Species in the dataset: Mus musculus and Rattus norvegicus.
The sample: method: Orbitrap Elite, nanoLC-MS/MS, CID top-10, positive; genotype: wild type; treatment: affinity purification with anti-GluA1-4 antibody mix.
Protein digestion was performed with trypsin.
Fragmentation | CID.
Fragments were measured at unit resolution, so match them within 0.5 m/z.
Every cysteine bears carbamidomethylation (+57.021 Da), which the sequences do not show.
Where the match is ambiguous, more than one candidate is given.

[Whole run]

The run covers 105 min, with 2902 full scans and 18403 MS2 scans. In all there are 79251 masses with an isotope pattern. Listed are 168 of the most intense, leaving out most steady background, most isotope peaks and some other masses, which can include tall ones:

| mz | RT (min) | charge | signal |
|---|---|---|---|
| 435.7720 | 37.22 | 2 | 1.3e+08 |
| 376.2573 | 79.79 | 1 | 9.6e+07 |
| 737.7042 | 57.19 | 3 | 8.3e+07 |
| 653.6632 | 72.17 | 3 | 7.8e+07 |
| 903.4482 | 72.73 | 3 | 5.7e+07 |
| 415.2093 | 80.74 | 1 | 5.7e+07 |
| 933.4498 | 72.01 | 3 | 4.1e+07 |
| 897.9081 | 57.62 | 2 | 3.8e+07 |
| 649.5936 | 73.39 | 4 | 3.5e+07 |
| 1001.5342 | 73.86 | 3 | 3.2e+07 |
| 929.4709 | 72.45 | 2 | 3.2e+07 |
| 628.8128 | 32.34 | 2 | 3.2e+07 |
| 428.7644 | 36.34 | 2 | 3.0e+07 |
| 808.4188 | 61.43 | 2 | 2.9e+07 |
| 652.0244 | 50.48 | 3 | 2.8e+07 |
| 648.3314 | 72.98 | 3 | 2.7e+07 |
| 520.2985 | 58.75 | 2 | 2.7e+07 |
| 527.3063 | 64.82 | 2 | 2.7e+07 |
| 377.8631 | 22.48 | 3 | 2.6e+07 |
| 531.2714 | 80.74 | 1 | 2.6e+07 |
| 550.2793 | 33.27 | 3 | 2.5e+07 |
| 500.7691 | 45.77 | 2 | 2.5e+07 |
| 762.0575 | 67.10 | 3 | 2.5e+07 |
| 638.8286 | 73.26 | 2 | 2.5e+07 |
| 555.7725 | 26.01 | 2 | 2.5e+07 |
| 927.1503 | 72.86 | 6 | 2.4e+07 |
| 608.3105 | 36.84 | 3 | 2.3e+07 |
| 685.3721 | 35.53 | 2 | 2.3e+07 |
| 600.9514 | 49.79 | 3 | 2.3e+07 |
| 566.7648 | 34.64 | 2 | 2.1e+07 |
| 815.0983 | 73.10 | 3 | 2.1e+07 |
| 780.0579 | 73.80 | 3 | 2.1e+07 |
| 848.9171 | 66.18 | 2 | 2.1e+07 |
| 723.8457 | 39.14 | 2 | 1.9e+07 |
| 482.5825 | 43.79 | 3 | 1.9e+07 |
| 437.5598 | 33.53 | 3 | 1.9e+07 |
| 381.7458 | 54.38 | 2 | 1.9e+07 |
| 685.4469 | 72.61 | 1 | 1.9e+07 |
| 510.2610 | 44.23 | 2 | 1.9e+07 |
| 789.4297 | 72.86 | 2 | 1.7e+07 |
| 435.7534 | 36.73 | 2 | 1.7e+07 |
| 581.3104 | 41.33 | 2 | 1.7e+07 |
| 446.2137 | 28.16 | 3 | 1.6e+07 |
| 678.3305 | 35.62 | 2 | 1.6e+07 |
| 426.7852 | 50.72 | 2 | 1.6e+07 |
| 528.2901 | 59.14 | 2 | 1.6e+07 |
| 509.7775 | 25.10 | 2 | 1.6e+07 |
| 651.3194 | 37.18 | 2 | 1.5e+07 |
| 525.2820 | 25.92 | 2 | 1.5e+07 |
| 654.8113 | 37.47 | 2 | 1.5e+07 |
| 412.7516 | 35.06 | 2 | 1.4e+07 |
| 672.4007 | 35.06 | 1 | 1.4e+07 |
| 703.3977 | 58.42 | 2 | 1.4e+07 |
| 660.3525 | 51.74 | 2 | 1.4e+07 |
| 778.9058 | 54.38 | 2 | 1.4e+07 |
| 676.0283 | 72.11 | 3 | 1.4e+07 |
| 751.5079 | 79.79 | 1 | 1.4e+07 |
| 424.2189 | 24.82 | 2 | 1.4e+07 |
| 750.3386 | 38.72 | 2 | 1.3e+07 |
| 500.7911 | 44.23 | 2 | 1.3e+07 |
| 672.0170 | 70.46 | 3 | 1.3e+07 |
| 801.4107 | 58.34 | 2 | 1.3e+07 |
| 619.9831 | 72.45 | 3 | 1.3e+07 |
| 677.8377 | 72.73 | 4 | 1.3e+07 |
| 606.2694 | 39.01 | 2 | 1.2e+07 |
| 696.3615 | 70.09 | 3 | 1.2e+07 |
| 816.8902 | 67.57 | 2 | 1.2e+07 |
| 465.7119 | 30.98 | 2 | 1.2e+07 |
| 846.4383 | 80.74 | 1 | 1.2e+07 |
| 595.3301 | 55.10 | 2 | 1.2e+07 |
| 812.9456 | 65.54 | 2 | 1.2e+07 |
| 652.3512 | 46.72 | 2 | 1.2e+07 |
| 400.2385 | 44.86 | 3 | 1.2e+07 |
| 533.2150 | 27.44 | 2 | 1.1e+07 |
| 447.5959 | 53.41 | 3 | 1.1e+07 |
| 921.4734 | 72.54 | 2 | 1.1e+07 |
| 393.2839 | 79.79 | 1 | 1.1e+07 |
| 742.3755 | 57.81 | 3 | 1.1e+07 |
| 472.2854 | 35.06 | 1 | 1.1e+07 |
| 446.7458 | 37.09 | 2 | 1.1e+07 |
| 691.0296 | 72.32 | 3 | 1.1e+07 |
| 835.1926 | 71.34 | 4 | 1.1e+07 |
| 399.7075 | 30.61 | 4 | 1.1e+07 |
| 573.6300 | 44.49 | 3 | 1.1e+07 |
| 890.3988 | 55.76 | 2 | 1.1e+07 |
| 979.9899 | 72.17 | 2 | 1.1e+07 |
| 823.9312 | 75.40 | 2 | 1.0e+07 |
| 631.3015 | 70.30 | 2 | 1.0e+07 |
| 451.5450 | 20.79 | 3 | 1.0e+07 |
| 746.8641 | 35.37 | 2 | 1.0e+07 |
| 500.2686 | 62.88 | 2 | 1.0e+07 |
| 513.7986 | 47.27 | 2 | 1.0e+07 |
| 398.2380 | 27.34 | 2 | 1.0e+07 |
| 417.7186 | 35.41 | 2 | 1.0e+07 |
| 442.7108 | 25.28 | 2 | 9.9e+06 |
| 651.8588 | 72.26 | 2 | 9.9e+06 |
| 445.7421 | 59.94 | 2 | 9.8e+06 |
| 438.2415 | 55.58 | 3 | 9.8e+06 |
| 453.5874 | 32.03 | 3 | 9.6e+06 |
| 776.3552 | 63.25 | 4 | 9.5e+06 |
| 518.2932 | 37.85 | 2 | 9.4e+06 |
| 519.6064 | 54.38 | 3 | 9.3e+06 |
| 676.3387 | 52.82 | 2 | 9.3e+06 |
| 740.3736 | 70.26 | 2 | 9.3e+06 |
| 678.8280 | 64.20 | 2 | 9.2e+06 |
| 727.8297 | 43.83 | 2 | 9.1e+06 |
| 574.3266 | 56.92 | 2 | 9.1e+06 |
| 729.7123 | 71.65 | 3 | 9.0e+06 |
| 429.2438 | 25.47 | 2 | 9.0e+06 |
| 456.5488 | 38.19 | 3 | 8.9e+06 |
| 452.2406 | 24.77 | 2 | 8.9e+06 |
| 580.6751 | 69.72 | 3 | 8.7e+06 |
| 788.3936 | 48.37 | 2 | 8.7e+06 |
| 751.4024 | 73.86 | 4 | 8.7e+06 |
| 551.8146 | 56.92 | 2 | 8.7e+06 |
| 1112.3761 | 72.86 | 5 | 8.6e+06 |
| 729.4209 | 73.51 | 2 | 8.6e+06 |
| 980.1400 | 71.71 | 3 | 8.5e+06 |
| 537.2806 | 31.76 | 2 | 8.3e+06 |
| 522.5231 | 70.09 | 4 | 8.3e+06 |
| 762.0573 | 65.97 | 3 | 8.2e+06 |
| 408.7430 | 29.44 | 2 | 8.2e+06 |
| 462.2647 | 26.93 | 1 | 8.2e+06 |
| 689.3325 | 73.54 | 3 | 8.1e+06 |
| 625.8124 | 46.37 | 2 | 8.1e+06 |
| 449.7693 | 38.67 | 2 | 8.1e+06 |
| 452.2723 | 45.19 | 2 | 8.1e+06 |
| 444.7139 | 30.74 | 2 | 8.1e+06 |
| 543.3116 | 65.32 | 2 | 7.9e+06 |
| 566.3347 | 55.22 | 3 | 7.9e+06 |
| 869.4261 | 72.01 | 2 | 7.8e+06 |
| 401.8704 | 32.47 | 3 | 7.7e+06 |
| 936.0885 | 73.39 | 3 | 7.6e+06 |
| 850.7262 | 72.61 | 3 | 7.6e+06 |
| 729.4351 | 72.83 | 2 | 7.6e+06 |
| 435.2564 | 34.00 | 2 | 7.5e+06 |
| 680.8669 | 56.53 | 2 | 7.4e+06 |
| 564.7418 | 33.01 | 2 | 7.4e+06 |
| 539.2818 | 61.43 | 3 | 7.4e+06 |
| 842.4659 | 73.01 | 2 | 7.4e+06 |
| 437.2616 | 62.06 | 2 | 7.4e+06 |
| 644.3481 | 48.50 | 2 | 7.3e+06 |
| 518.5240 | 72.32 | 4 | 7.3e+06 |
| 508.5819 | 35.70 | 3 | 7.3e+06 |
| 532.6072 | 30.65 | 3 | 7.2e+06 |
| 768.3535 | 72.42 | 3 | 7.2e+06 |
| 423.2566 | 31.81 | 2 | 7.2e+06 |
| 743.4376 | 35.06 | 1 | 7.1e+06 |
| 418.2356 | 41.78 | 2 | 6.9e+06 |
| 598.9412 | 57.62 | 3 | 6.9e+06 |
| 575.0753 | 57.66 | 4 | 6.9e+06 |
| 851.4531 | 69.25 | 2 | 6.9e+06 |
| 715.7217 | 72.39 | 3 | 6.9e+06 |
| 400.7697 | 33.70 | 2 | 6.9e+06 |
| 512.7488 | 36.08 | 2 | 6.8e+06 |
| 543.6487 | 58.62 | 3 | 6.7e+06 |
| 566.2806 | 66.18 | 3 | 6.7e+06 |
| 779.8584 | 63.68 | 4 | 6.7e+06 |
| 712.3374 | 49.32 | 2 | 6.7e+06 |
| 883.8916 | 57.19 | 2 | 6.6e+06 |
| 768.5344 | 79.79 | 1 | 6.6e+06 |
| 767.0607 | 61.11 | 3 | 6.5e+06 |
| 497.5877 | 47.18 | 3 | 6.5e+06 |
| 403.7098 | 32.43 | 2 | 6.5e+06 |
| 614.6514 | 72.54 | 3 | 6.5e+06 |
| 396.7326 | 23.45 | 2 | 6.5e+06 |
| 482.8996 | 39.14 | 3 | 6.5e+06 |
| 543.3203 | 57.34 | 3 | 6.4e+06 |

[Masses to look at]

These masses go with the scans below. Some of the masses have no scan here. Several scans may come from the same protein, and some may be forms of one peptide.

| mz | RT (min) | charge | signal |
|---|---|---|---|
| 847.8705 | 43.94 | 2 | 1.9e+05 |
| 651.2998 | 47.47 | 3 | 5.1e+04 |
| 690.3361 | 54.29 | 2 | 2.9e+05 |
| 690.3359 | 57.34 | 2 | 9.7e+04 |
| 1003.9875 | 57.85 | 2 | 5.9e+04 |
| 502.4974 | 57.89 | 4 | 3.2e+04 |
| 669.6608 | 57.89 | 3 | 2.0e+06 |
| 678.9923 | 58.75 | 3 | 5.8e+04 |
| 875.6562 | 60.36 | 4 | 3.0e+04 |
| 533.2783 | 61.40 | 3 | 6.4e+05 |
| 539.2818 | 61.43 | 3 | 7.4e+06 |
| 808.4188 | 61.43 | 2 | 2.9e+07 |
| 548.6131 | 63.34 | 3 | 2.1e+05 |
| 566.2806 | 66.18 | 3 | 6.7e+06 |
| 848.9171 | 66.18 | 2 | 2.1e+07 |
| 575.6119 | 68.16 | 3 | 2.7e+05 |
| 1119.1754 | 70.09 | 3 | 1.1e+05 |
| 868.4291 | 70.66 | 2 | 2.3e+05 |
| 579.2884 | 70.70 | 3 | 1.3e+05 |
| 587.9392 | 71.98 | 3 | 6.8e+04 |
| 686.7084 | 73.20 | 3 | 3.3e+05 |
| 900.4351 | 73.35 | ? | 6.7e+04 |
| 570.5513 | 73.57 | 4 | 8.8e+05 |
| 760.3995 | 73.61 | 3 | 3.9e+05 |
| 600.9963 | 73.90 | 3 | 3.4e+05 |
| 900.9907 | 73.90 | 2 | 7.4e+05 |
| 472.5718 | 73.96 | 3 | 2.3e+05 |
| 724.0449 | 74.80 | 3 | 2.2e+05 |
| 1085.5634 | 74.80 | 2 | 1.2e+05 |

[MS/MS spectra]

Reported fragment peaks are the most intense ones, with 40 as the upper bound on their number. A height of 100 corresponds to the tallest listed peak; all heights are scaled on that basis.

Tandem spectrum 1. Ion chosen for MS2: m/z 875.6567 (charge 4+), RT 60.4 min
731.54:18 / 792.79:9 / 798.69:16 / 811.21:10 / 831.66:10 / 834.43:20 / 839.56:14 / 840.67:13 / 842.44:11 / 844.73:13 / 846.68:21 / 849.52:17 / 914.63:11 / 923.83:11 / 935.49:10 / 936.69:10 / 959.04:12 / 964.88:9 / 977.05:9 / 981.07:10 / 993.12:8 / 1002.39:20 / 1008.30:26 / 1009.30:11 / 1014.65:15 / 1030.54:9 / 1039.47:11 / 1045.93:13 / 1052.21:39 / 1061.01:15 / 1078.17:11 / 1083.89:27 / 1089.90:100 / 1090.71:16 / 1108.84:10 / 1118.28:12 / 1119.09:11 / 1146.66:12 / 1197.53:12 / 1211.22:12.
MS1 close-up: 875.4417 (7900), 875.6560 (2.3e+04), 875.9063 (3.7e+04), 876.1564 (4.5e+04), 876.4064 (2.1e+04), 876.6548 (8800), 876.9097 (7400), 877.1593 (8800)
Assigned peaks: y7 (731.54); y9 (935.49); b18^2 (1061.01); b20^2 (1118.28); b21^2 (1146.66); b18-18^2 or b30^3 (1052.21); b19^2 or b31^3 (1089.90)
Peptide matches:
- KESESCDCLQGFQLTHSLGGGTGS[Formyl]GM[Oxidation]GTLLISK	5%
- [Formyl]-KESESCDCLQGFQLTHSLGGGTGSGM[Oxidation]GTLLISK	5%
- KES[Formyl]ESCDCLQGFQLTHSLGGGTGSGM[Oxidation]GTLLISK	5%
- KESES[Formyl]CDCLQGFQLTHSLGGGTGSGM[Oxidation]GTLLISK	5%
From: Tubulin beta-2A chain (Tubb2a, Q7TMM9) (or a close relative), if the peptide is right

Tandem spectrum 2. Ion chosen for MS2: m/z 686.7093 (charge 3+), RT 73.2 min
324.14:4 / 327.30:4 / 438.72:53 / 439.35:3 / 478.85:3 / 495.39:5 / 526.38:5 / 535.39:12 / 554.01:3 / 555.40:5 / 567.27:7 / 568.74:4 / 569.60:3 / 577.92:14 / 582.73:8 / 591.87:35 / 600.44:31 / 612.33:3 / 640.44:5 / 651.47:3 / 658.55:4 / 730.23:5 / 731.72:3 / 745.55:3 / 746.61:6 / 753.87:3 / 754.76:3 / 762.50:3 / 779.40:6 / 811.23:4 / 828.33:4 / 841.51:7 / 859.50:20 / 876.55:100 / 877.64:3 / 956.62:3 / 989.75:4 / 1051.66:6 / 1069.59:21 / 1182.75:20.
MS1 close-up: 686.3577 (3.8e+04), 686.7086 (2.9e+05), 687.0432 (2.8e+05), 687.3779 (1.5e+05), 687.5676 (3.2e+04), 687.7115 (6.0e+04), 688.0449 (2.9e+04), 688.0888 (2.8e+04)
Assigned peaks: y4 (567.27); y6 (779.40); y7 (876.55); y8 (989.75); y8^2 (495.39); y10^2 (600.44); b7 (859.50); b8^2 (478.85); b9 (1069.59); b9^2 (535.39); b10 (1182.75); b10^2 (591.87); b11^2 (640.44); b14^2 (811.23); y6-17 (762.50); b7-18 (841.51); b9-18 (1051.66); b10-18^2 (582.73); y7^2 or y3 (438.72); y7 13C (877.64)
Peptide matches:
- EKMDELLPLIPVLEQYK	99%
From: Noelin-3 (Olfm3, P63056)

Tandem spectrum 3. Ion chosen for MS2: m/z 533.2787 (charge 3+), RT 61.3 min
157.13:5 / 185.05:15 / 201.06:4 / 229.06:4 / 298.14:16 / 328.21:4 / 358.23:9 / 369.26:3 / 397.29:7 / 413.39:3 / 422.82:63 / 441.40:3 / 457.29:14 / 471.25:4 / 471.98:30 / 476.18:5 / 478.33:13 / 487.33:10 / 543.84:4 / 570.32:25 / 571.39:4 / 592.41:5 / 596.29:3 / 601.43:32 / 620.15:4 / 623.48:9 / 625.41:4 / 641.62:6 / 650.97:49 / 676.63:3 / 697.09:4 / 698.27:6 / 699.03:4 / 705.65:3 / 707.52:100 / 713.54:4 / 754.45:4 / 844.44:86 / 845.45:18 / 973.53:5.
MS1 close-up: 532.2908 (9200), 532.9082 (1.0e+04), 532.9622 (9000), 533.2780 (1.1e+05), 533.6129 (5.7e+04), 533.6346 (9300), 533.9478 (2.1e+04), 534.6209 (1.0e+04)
Assigned peaks: y4 (476.18); y8 (844.44); y8^2 (422.82); y10^2 (543.84); y11^2 (601.43); y12^2 (650.97); y13^2 (707.52); b2 (185.05); b3 (298.14); b4 (397.29); b6 (625.41); b7 (754.45); y9-18^2 (478.33); y11-18^2 (592.41); y9^2 or b10-18^2 (487.33); y8 13C (845.45)
Peptide matches:
- AILVDLEPGT[Dehydrated]MDSVR	20%
- AILVDLEPGTMD[Dehydrated]SVR	10%
- AILVDLEPGTMDS[Dehydrated]VR	10%
From: Tubulin beta-2A chain (Tubb2a, Q7TMM9) (or a close relative), if the peptide is right

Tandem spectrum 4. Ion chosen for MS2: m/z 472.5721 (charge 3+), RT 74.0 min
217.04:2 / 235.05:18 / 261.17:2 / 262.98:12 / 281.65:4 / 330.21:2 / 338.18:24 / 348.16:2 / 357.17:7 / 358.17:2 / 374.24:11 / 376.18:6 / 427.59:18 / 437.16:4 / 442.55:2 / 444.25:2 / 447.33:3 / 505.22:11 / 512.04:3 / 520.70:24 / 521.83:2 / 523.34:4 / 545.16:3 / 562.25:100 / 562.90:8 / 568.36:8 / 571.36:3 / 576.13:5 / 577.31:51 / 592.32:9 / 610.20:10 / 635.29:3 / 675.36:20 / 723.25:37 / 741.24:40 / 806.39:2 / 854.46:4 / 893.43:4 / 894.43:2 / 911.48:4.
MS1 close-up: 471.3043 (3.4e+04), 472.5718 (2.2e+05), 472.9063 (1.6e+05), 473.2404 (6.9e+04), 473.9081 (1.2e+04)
Assigned peaks: y3 (374.24); y4 (505.22); y5 (562.25); y5^2 (281.65); y6 (675.36); y6^2 (338.18); y7 (806.39); y9^2 (520.70); y10^2 (577.31); b2 (262.98); b3 (376.18); b4 (523.34); b5 (610.20); b6 (741.24); b7 (854.46); b7^2 (427.59); b8 (911.48); b10^2 (571.36); b11^2 (635.29); y3-17 (357.17); y10-18^2 (568.36); b5-18 (592.32); b6-18 (723.25); a2 (235.05); a3 (348.16)
Peptide matches:
- DFIFSMLGMVQK	99%
From: Nucleotidyltransferase MB21D2 (Mb21d2, D3Z742)

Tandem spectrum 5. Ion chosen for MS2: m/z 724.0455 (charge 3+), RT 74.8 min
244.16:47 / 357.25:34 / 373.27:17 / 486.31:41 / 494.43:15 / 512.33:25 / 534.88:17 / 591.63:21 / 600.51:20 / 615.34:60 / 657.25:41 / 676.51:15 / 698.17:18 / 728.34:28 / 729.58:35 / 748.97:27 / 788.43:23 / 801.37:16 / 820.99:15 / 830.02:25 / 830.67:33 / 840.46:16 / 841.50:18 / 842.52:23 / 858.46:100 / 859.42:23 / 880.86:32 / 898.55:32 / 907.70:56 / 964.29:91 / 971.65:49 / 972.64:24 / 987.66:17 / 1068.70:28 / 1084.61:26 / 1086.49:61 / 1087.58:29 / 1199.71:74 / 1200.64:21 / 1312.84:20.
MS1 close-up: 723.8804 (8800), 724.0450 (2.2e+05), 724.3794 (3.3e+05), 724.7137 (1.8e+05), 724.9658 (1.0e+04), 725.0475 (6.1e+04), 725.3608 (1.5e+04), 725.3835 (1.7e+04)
Assigned peaks: y2 (244.16); y3 (357.25); y4 (486.31); y5 (615.34); y6 (729.58); y7 (858.46); y8 (971.65); y9 (1084.61); y14^2 (830.02); y15^2 (880.86); b5 (512.33); b7 (788.43); b9^2 (494.43); b10 (1086.49); b11 (1199.71); b11^2 (600.51); b12 (1312.84); b16^2 (907.70); b17^2 (964.29); y7-18 (840.46); y7-17 (841.50); y14-18^2 (820.99); b10-18^2 (534.88); b12^2 or b6-18 (657.25); b16-18^2 or b8-18 (898.55); y7 13C (859.42); y8 13C (972.64); b10 13C (1087.58); b11 13C (1200.64)
Peptide matches:
- [Gln->pyro-Glu]-QGLETYLQAVILENEELPK	99%
From: Sorting nexin-24 (Snx24, Q9CRB0)

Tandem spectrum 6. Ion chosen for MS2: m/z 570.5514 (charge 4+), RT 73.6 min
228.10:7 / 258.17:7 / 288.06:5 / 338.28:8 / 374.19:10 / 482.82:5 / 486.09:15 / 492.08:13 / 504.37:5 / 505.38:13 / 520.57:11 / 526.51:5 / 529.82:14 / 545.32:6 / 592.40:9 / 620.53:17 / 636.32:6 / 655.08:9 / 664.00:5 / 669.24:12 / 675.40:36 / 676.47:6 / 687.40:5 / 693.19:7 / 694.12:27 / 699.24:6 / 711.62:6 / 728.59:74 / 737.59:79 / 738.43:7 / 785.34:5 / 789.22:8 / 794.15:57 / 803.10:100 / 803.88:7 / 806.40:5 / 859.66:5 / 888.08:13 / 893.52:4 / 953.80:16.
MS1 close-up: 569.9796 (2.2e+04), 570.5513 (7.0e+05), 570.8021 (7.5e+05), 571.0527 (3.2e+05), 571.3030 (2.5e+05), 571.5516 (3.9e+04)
Compared with scan 4, the neutral mass is about 863.48 Da heavier. Recurring here: that scan's y3, y4, y6, y6^2 and y7. Shifted by that mass, divided by the ion's charge: scan 4's b7^2 to 859.66 (b15^2 here).
Assigned peaks: y3 (374.19); y4 (505.38); y6 (675.40); y6^2 (338.28); y7 (806.40); y8 (893.52); b11^2 (620.53); b12^2 (694.12); b13^2 (737.59); b13^3 (492.08); b14^2 (803.10); b15^2 (859.66); b16^2 (888.08); b16^3 (592.40); b17^2 (953.80); b18^3 (669.24); y2-17 (258.17); y5-17 (545.32); b13-18^2 (728.59); b14-18^2 (794.15); y6 13C (676.47)
Peptide matches:
- ALEIHTAKDFIFSMLGMVQK	99%
From: Nucleotidyltransferase MB21D2 (Mb21d2, D3Z742)

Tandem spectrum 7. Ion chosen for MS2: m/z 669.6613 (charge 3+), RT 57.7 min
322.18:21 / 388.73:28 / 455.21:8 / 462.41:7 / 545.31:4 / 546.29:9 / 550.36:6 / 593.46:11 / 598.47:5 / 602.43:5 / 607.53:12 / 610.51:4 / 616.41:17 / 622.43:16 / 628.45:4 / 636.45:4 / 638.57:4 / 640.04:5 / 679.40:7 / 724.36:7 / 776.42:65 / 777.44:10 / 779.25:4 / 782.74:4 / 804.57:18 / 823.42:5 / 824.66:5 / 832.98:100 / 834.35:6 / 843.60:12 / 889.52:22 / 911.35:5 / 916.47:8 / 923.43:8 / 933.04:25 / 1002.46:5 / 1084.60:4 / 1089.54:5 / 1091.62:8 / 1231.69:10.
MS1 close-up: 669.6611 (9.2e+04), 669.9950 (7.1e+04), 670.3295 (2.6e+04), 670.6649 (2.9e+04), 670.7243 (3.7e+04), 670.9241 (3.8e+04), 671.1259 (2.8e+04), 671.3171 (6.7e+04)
Assigned peaks: y2 (322.18); y4 (550.36); y5 (679.40); y6 (776.42); y6^2 (388.73); y7 (923.43); y7^2 (462.41); y9 (1091.62); y9^2 (546.29); y10^2 (610.51); y12^2 (724.36); y13^2 (804.57); y14^2 (832.98); y15^2 (889.52); y15^3 (593.46); y16^2 (933.04); y16^3 (622.43); b9 (916.47); b11 (1084.60); b12 (1231.69); b12^2 (616.41); b16^2 (843.60); b12-18^2 (607.53); y6 13C (777.44)
Peptide matches:
- AASLGCNNKPAFPELDFR	99%
From: Nucleotidyltransferase MB21D2 (Mb21d2, D3Z742)

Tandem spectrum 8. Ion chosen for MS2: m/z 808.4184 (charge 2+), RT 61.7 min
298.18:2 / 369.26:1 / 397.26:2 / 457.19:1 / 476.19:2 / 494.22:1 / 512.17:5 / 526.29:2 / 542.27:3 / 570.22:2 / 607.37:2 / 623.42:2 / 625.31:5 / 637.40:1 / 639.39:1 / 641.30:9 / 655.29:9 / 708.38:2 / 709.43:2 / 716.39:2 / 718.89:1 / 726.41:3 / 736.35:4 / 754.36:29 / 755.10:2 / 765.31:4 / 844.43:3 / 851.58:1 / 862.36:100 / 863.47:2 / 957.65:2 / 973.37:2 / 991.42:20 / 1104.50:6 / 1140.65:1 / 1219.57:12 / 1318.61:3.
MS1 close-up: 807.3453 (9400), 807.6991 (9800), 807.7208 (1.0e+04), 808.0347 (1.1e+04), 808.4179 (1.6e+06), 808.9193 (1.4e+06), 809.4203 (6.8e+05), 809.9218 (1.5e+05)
Assigned peaks: y4 (476.19); y6 (708.38); y7 (765.31); y8 (862.36); y9 (991.42); y10 (1104.50); y11 (1219.57); y12 (1318.61); b3 (298.18); b4 (397.26); b5 (512.17); b6 (625.31); b7 (754.36); y8-18 (844.43); y9-18 (973.37); b5-18 (494.22); b7-18 (736.35); a7 (726.41); y8 13C (863.47)
Peptide matches:
- AILVDLEPGTMDSVR	99%
From: Tubulin beta-2A chain (Tubb2a, Q7TMM9) (or a close relative)

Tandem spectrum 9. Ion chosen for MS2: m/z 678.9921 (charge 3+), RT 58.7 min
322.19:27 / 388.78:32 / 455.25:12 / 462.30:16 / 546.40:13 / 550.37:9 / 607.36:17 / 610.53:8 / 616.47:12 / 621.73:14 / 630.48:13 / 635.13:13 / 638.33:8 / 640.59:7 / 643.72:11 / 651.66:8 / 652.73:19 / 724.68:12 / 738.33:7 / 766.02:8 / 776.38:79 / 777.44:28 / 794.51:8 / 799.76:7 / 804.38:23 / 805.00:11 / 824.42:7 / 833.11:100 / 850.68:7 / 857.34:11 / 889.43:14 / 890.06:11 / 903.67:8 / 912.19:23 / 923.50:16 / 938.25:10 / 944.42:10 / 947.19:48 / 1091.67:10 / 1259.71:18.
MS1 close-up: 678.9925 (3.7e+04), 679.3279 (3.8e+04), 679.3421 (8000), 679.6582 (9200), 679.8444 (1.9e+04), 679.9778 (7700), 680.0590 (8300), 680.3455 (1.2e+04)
Compared with scan 7, this peptide measures about 27.99 Da heavier. Shared peaks include scan 7's y7^2, y9, y9^2, y10^2, y12^2, y13^2, y14^2 and y15^2. Moved by the same mass, divided by the ion's charge: scan 7's b9 to 944.42, b12 to 1259.71, b12^2 to 630.48, b16^2 to 857.34, y16^2 to 947.19.
Assigned peaks: y2 (322.19); y4 (550.37); y6 (776.38); y6^2 (388.78); y7 (923.50); y7^2 (462.30); y9 (1091.67); y9^2 (546.40); y10^2 (610.53); y12^2 (724.68); y13^2 (804.38); y14^2 (833.11); y15^2 (889.43); y16^2 (947.19); b9 (944.42); b12 (1259.71); b12^2 (630.48); b15^2 (799.76); b16^2 (857.34); y6 13C (777.44)
Peptide matches:
- AAS[Formyl]LGCNNKPAFPELDFR	85%
From: Nucleotidyltransferase MB21D2 (Mb21d2, D3Z742)

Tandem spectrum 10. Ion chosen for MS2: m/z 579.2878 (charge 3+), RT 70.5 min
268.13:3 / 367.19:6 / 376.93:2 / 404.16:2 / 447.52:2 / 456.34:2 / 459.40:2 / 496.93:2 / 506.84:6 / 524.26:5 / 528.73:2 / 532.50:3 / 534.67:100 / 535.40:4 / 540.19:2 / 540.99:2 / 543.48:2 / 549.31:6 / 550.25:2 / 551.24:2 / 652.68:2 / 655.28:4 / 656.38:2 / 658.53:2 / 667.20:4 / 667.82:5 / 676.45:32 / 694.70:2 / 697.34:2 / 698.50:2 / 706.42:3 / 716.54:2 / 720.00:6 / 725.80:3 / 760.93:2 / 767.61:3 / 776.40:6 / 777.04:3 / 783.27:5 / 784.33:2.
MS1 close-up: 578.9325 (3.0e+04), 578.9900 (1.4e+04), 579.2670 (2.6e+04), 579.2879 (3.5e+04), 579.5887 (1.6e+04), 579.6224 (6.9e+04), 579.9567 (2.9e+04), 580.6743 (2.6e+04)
Assigned peaks: y4 (524.26); y5 (655.28); y6 (783.27); y8^2 (506.84); y11^2 (676.45); y12^2 (725.80); y13^2 (776.40); b3-18 (268.13); b4-18 (367.19); b7-18 (706.42); y5 13C (656.38); y6 13C (784.33)
Peptide matches:
- ALTVPELTQQMFDS[Formyl]K	85%
From: Tubulin beta-2A chain (Tubb2a, Q7TMM9) (or a close relative)

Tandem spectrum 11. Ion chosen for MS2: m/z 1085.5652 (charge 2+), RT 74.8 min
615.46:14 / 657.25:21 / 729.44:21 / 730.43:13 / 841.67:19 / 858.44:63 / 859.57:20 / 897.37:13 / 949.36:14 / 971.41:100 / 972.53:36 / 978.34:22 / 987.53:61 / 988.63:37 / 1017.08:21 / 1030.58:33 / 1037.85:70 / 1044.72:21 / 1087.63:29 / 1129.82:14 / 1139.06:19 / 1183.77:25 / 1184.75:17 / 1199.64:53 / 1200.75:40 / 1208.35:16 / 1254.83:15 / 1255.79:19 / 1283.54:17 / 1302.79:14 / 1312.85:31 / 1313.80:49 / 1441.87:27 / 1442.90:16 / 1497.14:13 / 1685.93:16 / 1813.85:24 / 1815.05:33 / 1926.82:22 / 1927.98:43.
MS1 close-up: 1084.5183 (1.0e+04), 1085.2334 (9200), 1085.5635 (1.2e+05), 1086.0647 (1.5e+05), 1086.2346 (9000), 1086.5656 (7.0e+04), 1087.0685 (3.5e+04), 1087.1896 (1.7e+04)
Same neutral mass as scan 5, at another charge and at about the same time. Recurring here: that scan's b11, b12, y5, y6, y7 and y8.
Assigned peaks: y5 (615.46); y6 (729.44); y7 (858.44); y8 (971.41); y10 (1183.77); y11 (1254.83); b9 (987.53); b11 (1199.64); b12 (1312.85); b13 (1441.87); b16 (1813.85); b17 (1926.82); b6-18 (657.25); y7 13C (859.57); y8 13C (972.53); b9 13C (988.63); y10 13C (1184.75); b11 13C (1200.75); b13 13C (1442.90); b16 13C (1815.05)
Peptide matches:
- [Gln->pyro-Glu]-QGLETYLQAVILENEELPK	90%
From: Sorting nexin-24 (Snx24, Q9CRB0)

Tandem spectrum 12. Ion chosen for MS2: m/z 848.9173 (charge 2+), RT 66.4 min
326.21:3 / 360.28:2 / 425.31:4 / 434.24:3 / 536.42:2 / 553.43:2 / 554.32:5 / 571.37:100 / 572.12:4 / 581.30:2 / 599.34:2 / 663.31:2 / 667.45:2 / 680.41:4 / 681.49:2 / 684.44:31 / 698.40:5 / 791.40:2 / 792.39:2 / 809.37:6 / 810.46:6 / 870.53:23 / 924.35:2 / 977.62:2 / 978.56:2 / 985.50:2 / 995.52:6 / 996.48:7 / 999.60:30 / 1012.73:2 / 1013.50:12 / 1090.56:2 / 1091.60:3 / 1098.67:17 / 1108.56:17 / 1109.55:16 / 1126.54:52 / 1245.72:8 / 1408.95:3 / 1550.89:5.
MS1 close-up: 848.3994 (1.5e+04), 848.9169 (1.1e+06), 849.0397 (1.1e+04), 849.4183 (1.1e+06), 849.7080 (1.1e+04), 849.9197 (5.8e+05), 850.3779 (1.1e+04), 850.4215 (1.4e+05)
Assigned peaks: y3 (360.28); y5 (571.37); y6 (684.44); y7 (870.53); y8 (999.60); y9 (1098.67); y10 (1245.72); y11 (1408.95); b5 (599.34); b6 (698.40); b8 (1013.50); b9 (1126.54); b13 (1550.89); y5-18 (553.43); y5-17 (554.32); y6-17 (667.45); b4-18 (434.24); b5-18 (581.30); b6-18 (680.41); b7-18 (809.37); b8-18 (995.52); b8-17 (996.48); b9-18 (1108.56)
Peptide matches:
- NSSYFVEWIPNNVK	99%
From: Tubulin beta-2A chain (Tubb2a, Q7TMM9) (or a close relative)

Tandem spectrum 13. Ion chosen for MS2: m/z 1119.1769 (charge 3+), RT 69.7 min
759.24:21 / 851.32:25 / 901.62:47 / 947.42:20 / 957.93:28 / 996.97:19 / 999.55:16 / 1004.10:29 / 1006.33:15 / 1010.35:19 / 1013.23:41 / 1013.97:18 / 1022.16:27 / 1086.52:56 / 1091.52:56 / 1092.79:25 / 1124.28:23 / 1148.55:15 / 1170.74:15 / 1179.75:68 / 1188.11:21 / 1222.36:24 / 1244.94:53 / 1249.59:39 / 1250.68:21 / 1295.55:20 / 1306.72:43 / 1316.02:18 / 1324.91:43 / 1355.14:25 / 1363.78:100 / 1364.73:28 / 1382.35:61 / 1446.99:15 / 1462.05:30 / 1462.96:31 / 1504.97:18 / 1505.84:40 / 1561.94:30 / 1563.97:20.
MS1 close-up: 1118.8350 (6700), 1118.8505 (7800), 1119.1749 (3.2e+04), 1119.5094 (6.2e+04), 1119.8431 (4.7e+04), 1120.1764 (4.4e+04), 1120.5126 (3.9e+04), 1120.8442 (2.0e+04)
Assigned peaks: -
Peptide matches: no reliable match

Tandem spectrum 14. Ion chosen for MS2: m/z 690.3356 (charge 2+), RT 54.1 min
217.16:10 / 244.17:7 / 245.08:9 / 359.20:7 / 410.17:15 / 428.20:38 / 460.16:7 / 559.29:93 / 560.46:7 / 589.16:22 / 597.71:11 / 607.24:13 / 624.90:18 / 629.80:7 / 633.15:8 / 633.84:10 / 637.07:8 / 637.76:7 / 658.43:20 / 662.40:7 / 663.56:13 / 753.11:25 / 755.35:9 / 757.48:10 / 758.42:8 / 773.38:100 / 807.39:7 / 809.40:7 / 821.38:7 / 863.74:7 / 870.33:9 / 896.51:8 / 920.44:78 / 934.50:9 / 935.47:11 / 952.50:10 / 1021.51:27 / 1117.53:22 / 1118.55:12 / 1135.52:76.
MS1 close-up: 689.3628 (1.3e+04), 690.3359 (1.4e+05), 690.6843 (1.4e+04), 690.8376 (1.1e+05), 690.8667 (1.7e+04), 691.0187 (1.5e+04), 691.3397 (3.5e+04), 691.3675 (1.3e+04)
Assigned peaks: y2 (244.17); y4 (428.20); y5 (559.29); y6 (658.43); y7 (773.38); y8 (920.44); y9 (1021.51); y10 (1135.52); y11^2 (633.84); b2 (245.08); b3 (359.20); b4 (460.16); b5 (607.24); b7 (821.38); b8 (952.50); y4-18 (410.17); y7-18 (755.35); y10-18 (1117.53); y11-18^2 (624.90); b5-18 (589.16); b8-18 (934.50); b8-17 (935.47); a2 (217.16); y5 13C (560.46)
Peptide matches:
- IMNTFS[Formyl]VMPSPK	90%
From: Tubulin beta-2A chain (Tubb2a, Q7TMM9) (or a close relative)

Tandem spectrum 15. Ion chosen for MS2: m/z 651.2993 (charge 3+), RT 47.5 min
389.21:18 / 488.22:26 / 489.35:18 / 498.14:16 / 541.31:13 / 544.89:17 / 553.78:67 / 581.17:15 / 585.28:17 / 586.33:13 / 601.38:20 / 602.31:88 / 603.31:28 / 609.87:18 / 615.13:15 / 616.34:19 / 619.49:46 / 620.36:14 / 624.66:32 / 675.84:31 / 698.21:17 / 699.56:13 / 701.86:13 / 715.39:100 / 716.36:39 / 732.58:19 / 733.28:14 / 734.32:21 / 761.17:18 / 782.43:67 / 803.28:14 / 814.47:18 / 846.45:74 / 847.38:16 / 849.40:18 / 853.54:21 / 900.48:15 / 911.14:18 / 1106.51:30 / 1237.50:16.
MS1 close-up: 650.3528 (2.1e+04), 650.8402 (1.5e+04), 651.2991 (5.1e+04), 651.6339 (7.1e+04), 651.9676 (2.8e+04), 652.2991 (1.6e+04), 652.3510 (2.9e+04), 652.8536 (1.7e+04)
Assigned peaks: y3 (389.21); y5 (602.31); y6 (715.39); y7 (846.45); y10^2 (609.87); y14^2 (853.54); y15^2 (911.14); b6 (734.32); b7 (849.40); b9 (1106.51); b9^2 (553.78); b10 (1237.50); b10^2 (619.49); b11^2 (675.84); b12^2 (733.28); b13^2 (782.43); y5-17 (585.28); b9-18^2 (544.89); y5 13C (603.31); y6 13C (716.36); y7 13C (847.38)
Peptide matches:
- MS[Formyl]MKEVDEQMLNVQNK	70%
- [Formyl]-MSMKEVDEQMLNVQNK	10%
- MSMK[Formyl]EVDEQMLNVQNK	10%
From: Tubulin beta-2A chain (Tubb2a, Q7TMM9) (or a close relative)

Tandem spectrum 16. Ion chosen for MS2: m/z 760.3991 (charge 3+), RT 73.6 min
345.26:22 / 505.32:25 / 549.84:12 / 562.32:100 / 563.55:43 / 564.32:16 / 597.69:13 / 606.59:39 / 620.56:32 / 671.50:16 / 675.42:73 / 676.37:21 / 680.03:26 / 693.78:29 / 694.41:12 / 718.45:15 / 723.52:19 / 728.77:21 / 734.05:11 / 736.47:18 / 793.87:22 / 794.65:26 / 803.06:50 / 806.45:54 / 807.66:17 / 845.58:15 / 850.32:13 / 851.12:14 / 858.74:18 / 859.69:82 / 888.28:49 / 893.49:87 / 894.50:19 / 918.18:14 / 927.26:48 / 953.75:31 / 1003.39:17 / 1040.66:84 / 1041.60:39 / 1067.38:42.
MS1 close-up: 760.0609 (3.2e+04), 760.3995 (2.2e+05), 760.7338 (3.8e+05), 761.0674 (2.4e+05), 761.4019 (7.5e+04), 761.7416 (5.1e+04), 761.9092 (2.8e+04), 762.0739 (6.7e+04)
The same neutral mass as scan 6, in a different charge state and at about the same time. Recurring here: scan 6's b14^2, b15^2, b16^2, b17^2, y4, y6, y7 and y8.
Assigned peaks: y4 (505.32); y5 (562.32); y6 (675.42); y7 (806.45); y8 (893.49); y9 (1040.66); y15^2 (858.74); y16^2 (927.26); b7 (736.47); b11^2 (620.56); b14^2 (803.06); b15^2 (859.69); b16^2 (888.28); b17^2 (953.75); b18^2 (1003.39); b19^2 (1067.38); y16-18^2 (918.18); b7-18 (718.45); y6 13C (676.37); y8 13C (894.50); y9 13C (1041.60)
Peptide matches:
- ALEIHTAKDFIFSMLGMVQK	99%
From: Nucleotidyltransferase MB21D2 (Mb21d2, D3Z742)

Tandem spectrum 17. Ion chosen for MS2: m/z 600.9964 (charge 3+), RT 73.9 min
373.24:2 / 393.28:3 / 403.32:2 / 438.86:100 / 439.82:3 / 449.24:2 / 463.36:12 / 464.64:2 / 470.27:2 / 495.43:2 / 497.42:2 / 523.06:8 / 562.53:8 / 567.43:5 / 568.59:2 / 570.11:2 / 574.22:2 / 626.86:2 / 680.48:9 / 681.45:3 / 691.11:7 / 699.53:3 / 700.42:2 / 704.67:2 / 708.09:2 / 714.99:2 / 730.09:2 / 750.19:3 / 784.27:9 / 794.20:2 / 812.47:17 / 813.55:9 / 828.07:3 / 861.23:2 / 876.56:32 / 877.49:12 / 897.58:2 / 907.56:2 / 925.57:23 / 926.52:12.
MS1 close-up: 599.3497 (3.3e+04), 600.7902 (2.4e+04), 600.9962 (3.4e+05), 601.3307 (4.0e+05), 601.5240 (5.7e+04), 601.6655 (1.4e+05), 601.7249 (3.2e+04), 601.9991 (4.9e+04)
Compared with scan 2, this peptide measures about 257.14 Da lighter. Recurring here: scan 2's y4, y7 and y8^2. Shifted by that mass, divided by the ion's charge: scan 2's b9 to 812.47 (b7 here), b10 to 925.57 (b8 here), b10^2 to 463.36 (b8^2 here).
Assigned peaks: y4 (567.43); y5 (680.48); y7 (876.56); y7^2 (438.86); y8^2 (495.43); b6 (699.53); b7 (812.47); b8 (925.57); b8^2 (463.36); b14^2 (828.07); y4 13C (568.59); b7 13C (813.55); y7 13C (877.49); b8 13C (926.52)
Peptide matches:
- MDELLPLIPVLEQYK	90%
From: Noelin-3 (Olfm3, P63056)

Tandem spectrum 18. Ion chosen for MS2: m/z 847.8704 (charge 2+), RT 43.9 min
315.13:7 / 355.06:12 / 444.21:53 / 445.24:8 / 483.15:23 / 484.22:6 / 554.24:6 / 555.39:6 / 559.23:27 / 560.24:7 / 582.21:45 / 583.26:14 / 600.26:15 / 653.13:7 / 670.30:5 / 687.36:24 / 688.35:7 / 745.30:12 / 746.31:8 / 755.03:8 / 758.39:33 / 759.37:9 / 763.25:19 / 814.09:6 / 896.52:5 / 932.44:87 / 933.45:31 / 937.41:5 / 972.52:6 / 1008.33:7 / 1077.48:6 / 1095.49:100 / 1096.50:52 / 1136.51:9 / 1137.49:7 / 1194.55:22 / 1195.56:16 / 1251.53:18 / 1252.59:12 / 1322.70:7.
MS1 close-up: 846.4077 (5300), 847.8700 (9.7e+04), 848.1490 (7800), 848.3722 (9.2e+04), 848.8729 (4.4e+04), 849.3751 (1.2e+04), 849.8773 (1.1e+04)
Assigned peaks: y4 (444.21); y5 (559.23); y6 (687.36); y7 (758.39); y9 (932.44); y10 (1095.49); y11 (1194.55); y12 (1322.70); y13^2 (755.03); b5 (600.26); b6 (763.25); b8 (937.41); b9 (1008.33); b10 (1136.51); b11 (1251.53); y6-17 (670.30); y10-18 (1077.48); b3-18 (355.06); b4-18 (483.15); b5-18 (582.21); b6-18 (745.30); y4 13C (445.24); y5 13C (560.24); y6 13C (688.35); y7 13C (759.37); y9 13C (933.45); y10 13C (1096.50); b10 13C (1137.49); y11 13C (1195.56); b11 13C (1252.59)
Peptide matches:
- EGWQVYSSAQDPDGR	99%
From: Noelin-3 (Olfm3, P63056)

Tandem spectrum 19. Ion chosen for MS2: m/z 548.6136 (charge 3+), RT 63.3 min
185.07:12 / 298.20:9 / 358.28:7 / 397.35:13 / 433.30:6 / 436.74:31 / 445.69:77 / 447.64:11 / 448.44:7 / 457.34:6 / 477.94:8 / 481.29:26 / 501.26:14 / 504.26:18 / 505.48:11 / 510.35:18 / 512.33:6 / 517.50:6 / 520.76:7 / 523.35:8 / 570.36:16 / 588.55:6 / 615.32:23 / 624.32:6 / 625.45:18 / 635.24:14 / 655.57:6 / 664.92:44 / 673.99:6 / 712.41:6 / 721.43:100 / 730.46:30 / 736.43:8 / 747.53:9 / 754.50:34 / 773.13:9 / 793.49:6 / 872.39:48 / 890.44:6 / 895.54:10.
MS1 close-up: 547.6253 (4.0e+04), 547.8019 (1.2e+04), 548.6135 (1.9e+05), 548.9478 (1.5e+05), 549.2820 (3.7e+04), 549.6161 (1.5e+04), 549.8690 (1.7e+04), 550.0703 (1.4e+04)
Against scan 8, this peptide measures about 28.00 Da heavier. Recurring here: scan 8's b3, b5, b6 and b7. Moved by the same mass: that scan's y4 to 504.26, y7 to 793.49, y8 to 890.44.
Assigned peaks: y4 (504.26); y5 (635.24); y7 (793.49); y8 (890.44); y8^2 (445.69); y9^2 (510.35); y11^2 (624.32); y12^2 (673.99); y13^2 (730.46); b2 (185.07); b3 (298.20); b5 (512.33); b6 (625.45); b7 (754.50); y8-18^2 (436.74); y9-18^2 (501.26); y11-18^2 (615.32); y12-18^2 (664.92); y13-18^2 (721.43); b4 or y7^2 (397.35); y6 or b7-18 (736.43)
Peptide matches:
- AILVDLEPGTMDS[Formyl]VR	80%
From: Tubulin beta-2A chain (Tubb2a, Q7TMM9) (or a close relative), if the peptide is right

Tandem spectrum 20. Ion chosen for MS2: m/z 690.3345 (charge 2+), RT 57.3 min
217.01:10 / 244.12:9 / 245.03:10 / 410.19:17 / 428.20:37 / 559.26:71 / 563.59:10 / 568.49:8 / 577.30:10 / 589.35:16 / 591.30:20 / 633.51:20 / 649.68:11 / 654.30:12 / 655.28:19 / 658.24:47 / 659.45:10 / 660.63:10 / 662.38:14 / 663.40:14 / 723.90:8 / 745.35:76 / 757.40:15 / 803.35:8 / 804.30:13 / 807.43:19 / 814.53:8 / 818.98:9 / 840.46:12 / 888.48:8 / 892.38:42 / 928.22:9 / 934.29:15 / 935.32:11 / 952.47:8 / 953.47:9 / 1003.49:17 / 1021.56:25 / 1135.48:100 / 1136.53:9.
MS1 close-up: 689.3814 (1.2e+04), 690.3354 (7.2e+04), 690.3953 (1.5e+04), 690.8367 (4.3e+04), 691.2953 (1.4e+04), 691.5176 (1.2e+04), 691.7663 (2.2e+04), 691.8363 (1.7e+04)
Same precursor as scan 14, but 3 min later. A modification may sit on another residue here, which would move the fragments between the two sites. Shared peaks include that scan's b2, b8, y2, y4, y5, y6, y9 and y10.
Assigned peaks: y2 (244.12); y4 (428.20); y5 (559.26); y6 (658.24); y7 (745.35); y8 (892.38); y9 (1021.56); y10 (1135.48); y10^2 (568.49); b2 (245.03); b8 (952.47); y4-18 (410.19); y9-18 (1003.49); b7-18 (803.35); b7-17 (804.30); b8-18 (934.29); a2 (217.01)
Peptide matches:
- IMNT[Formyl]FSVMPSPK	90%
From: Tubulin beta-2A chain (Tubb2a, Q7TMM9) (or a close relative)

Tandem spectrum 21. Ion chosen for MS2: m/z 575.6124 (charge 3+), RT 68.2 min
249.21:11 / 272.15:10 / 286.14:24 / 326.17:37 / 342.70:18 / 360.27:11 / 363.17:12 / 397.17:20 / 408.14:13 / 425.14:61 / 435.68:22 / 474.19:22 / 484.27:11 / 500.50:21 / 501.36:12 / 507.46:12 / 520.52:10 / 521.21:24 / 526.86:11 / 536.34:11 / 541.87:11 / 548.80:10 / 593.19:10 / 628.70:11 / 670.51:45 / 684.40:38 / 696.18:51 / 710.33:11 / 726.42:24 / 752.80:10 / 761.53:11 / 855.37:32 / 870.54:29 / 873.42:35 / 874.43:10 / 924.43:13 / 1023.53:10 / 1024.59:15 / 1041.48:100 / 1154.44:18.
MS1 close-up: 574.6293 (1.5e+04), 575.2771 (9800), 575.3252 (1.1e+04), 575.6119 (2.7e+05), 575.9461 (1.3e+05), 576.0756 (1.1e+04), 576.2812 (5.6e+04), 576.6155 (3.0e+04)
Assigned peaks: y3 (360.27); y4 (474.19); y6 (684.40); y6^2 (342.70); y7 (870.54); y7^2 (435.68); y8^2 (500.50); b6 (726.42); b7 (855.37); b8 (1041.48); b8^2 (521.21); b9 (1154.44)
Peptide matches:
- [Formyl]-NSSYFVEWIPNNVK	20%
- NSS[Formyl]YFVEWIPNNVK	10%
- NS[Formyl]SYFVEWIPNNVK	10%
From: Tubulin beta-2A chain (Tubb2a, Q7TMM9) (or a close relative), if the peptide is right

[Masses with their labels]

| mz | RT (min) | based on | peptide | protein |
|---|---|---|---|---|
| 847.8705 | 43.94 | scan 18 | EGWQVYSSAQDPDGR | Olfm3 |
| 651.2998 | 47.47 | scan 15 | MS[Formyl]MKEVDEQMLNVQNK (site uncertain) | Tubb2a (or a close relative) |
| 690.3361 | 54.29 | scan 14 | IMNTFS[Formyl]VMPSPK | Tubb2a (or a close relative) |
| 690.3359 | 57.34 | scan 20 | IMNT[Formyl]FSVMPSPK | Tubb2a (or a close relative) |
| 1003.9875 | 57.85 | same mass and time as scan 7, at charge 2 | AASLGCNNKPAFPELDFR | Mb21d2 |
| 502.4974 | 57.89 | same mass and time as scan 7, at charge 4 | AASLGCNNKPAFPELDFR | Mb21d2 |
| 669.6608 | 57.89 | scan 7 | AASLGCNNKPAFPELDFR | Mb21d2 |
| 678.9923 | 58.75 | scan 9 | AAS[Formyl]LGCNNKPAFPELDFR | Mb21d2 |
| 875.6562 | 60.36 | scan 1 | KESESCDCLQGFQLTHSLGGGTGS[Formyl]GM[Oxidation]GTLLISK (only a guess) | Tubb2a (or a close relative), if the peptide is right |
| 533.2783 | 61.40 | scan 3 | AILVDLEPGT[Dehydrated]MDSVR (only a guess) | Tubb2a (or a close relative), if the peptide is right |
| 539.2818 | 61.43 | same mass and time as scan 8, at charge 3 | AILVDLEPGTMDSVR | Tubb2a (or a close relative) |
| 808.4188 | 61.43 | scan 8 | AILVDLEPGTMDSVR | Tubb2a (or a close relative) |
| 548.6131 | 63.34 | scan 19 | AILVDLEPGTMDS[Formyl]VR (uncertain) | Tubb2a (or a close relative), if the peptide is right |
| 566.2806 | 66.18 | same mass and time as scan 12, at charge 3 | NSSYFVEWIPNNVK | Tubb2a (or a close relative) |
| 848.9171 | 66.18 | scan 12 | NSSYFVEWIPNNVK | Tubb2a (or a close relative) |
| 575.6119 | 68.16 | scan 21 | [Formyl]-NSSYFVEWIPNNVK (only a guess) | Tubb2a (or a close relative), if the peptide is right |
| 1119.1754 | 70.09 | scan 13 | unknown | - |
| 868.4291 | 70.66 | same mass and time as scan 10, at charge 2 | ALTVPELTQQMFDS[Formyl]K | Tubb2a (or a close relative) |
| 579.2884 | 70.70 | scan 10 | ALTVPELTQQMFDS[Formyl]K | Tubb2a (or a close relative) |
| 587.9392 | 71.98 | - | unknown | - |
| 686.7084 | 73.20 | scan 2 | EKMDELLPLIPVLEQYK | Olfm3 |
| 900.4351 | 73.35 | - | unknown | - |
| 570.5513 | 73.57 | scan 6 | ALEIHTAKDFIFSMLGMVQK | Mb21d2 |
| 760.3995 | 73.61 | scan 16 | ALEIHTAKDFIFSMLGMVQK | Mb21d2 |
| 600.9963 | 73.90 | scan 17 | MDELLPLIPVLEQYK | Olfm3 |
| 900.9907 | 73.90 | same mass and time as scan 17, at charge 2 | MDELLPLIPVLEQYK | Olfm3 |
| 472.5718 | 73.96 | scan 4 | DFIFSMLGMVQK | Mb21d2 |
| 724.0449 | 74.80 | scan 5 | [Gln->pyro-Glu]-QGLETYLQAVILENEELPK | Snx24 |
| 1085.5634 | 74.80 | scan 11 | [Gln->pyro-Glu]-QGLETYLQAVILENEELPK | Snx24 |

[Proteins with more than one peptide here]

- Scans 2, 17 and 18: 3 peptides of Noelin-3 (Olfm3, P63056). These scans cover residues 50-64 and 148-164 of its 478 residues.
- Scans 4, 6, 7, 9 and 16: 3 peptides of Nucleotidyltransferase MB21D2 (Mb21d2, D3Z742). These scans cover residues 11-28 and 56-75 of its 491 residues.
- Scans 8, 10, 12, 14, 15 and 20: 5 peptides of Tubulin beta-2A chain (Tubb2a, Q7TMM9). These scans cover residues 63-77, 163-174, 283-297 and 321-350 of its 445 residues. Each could also come from a close relative. Scans 1, 3, 19 and 21 may belong here too.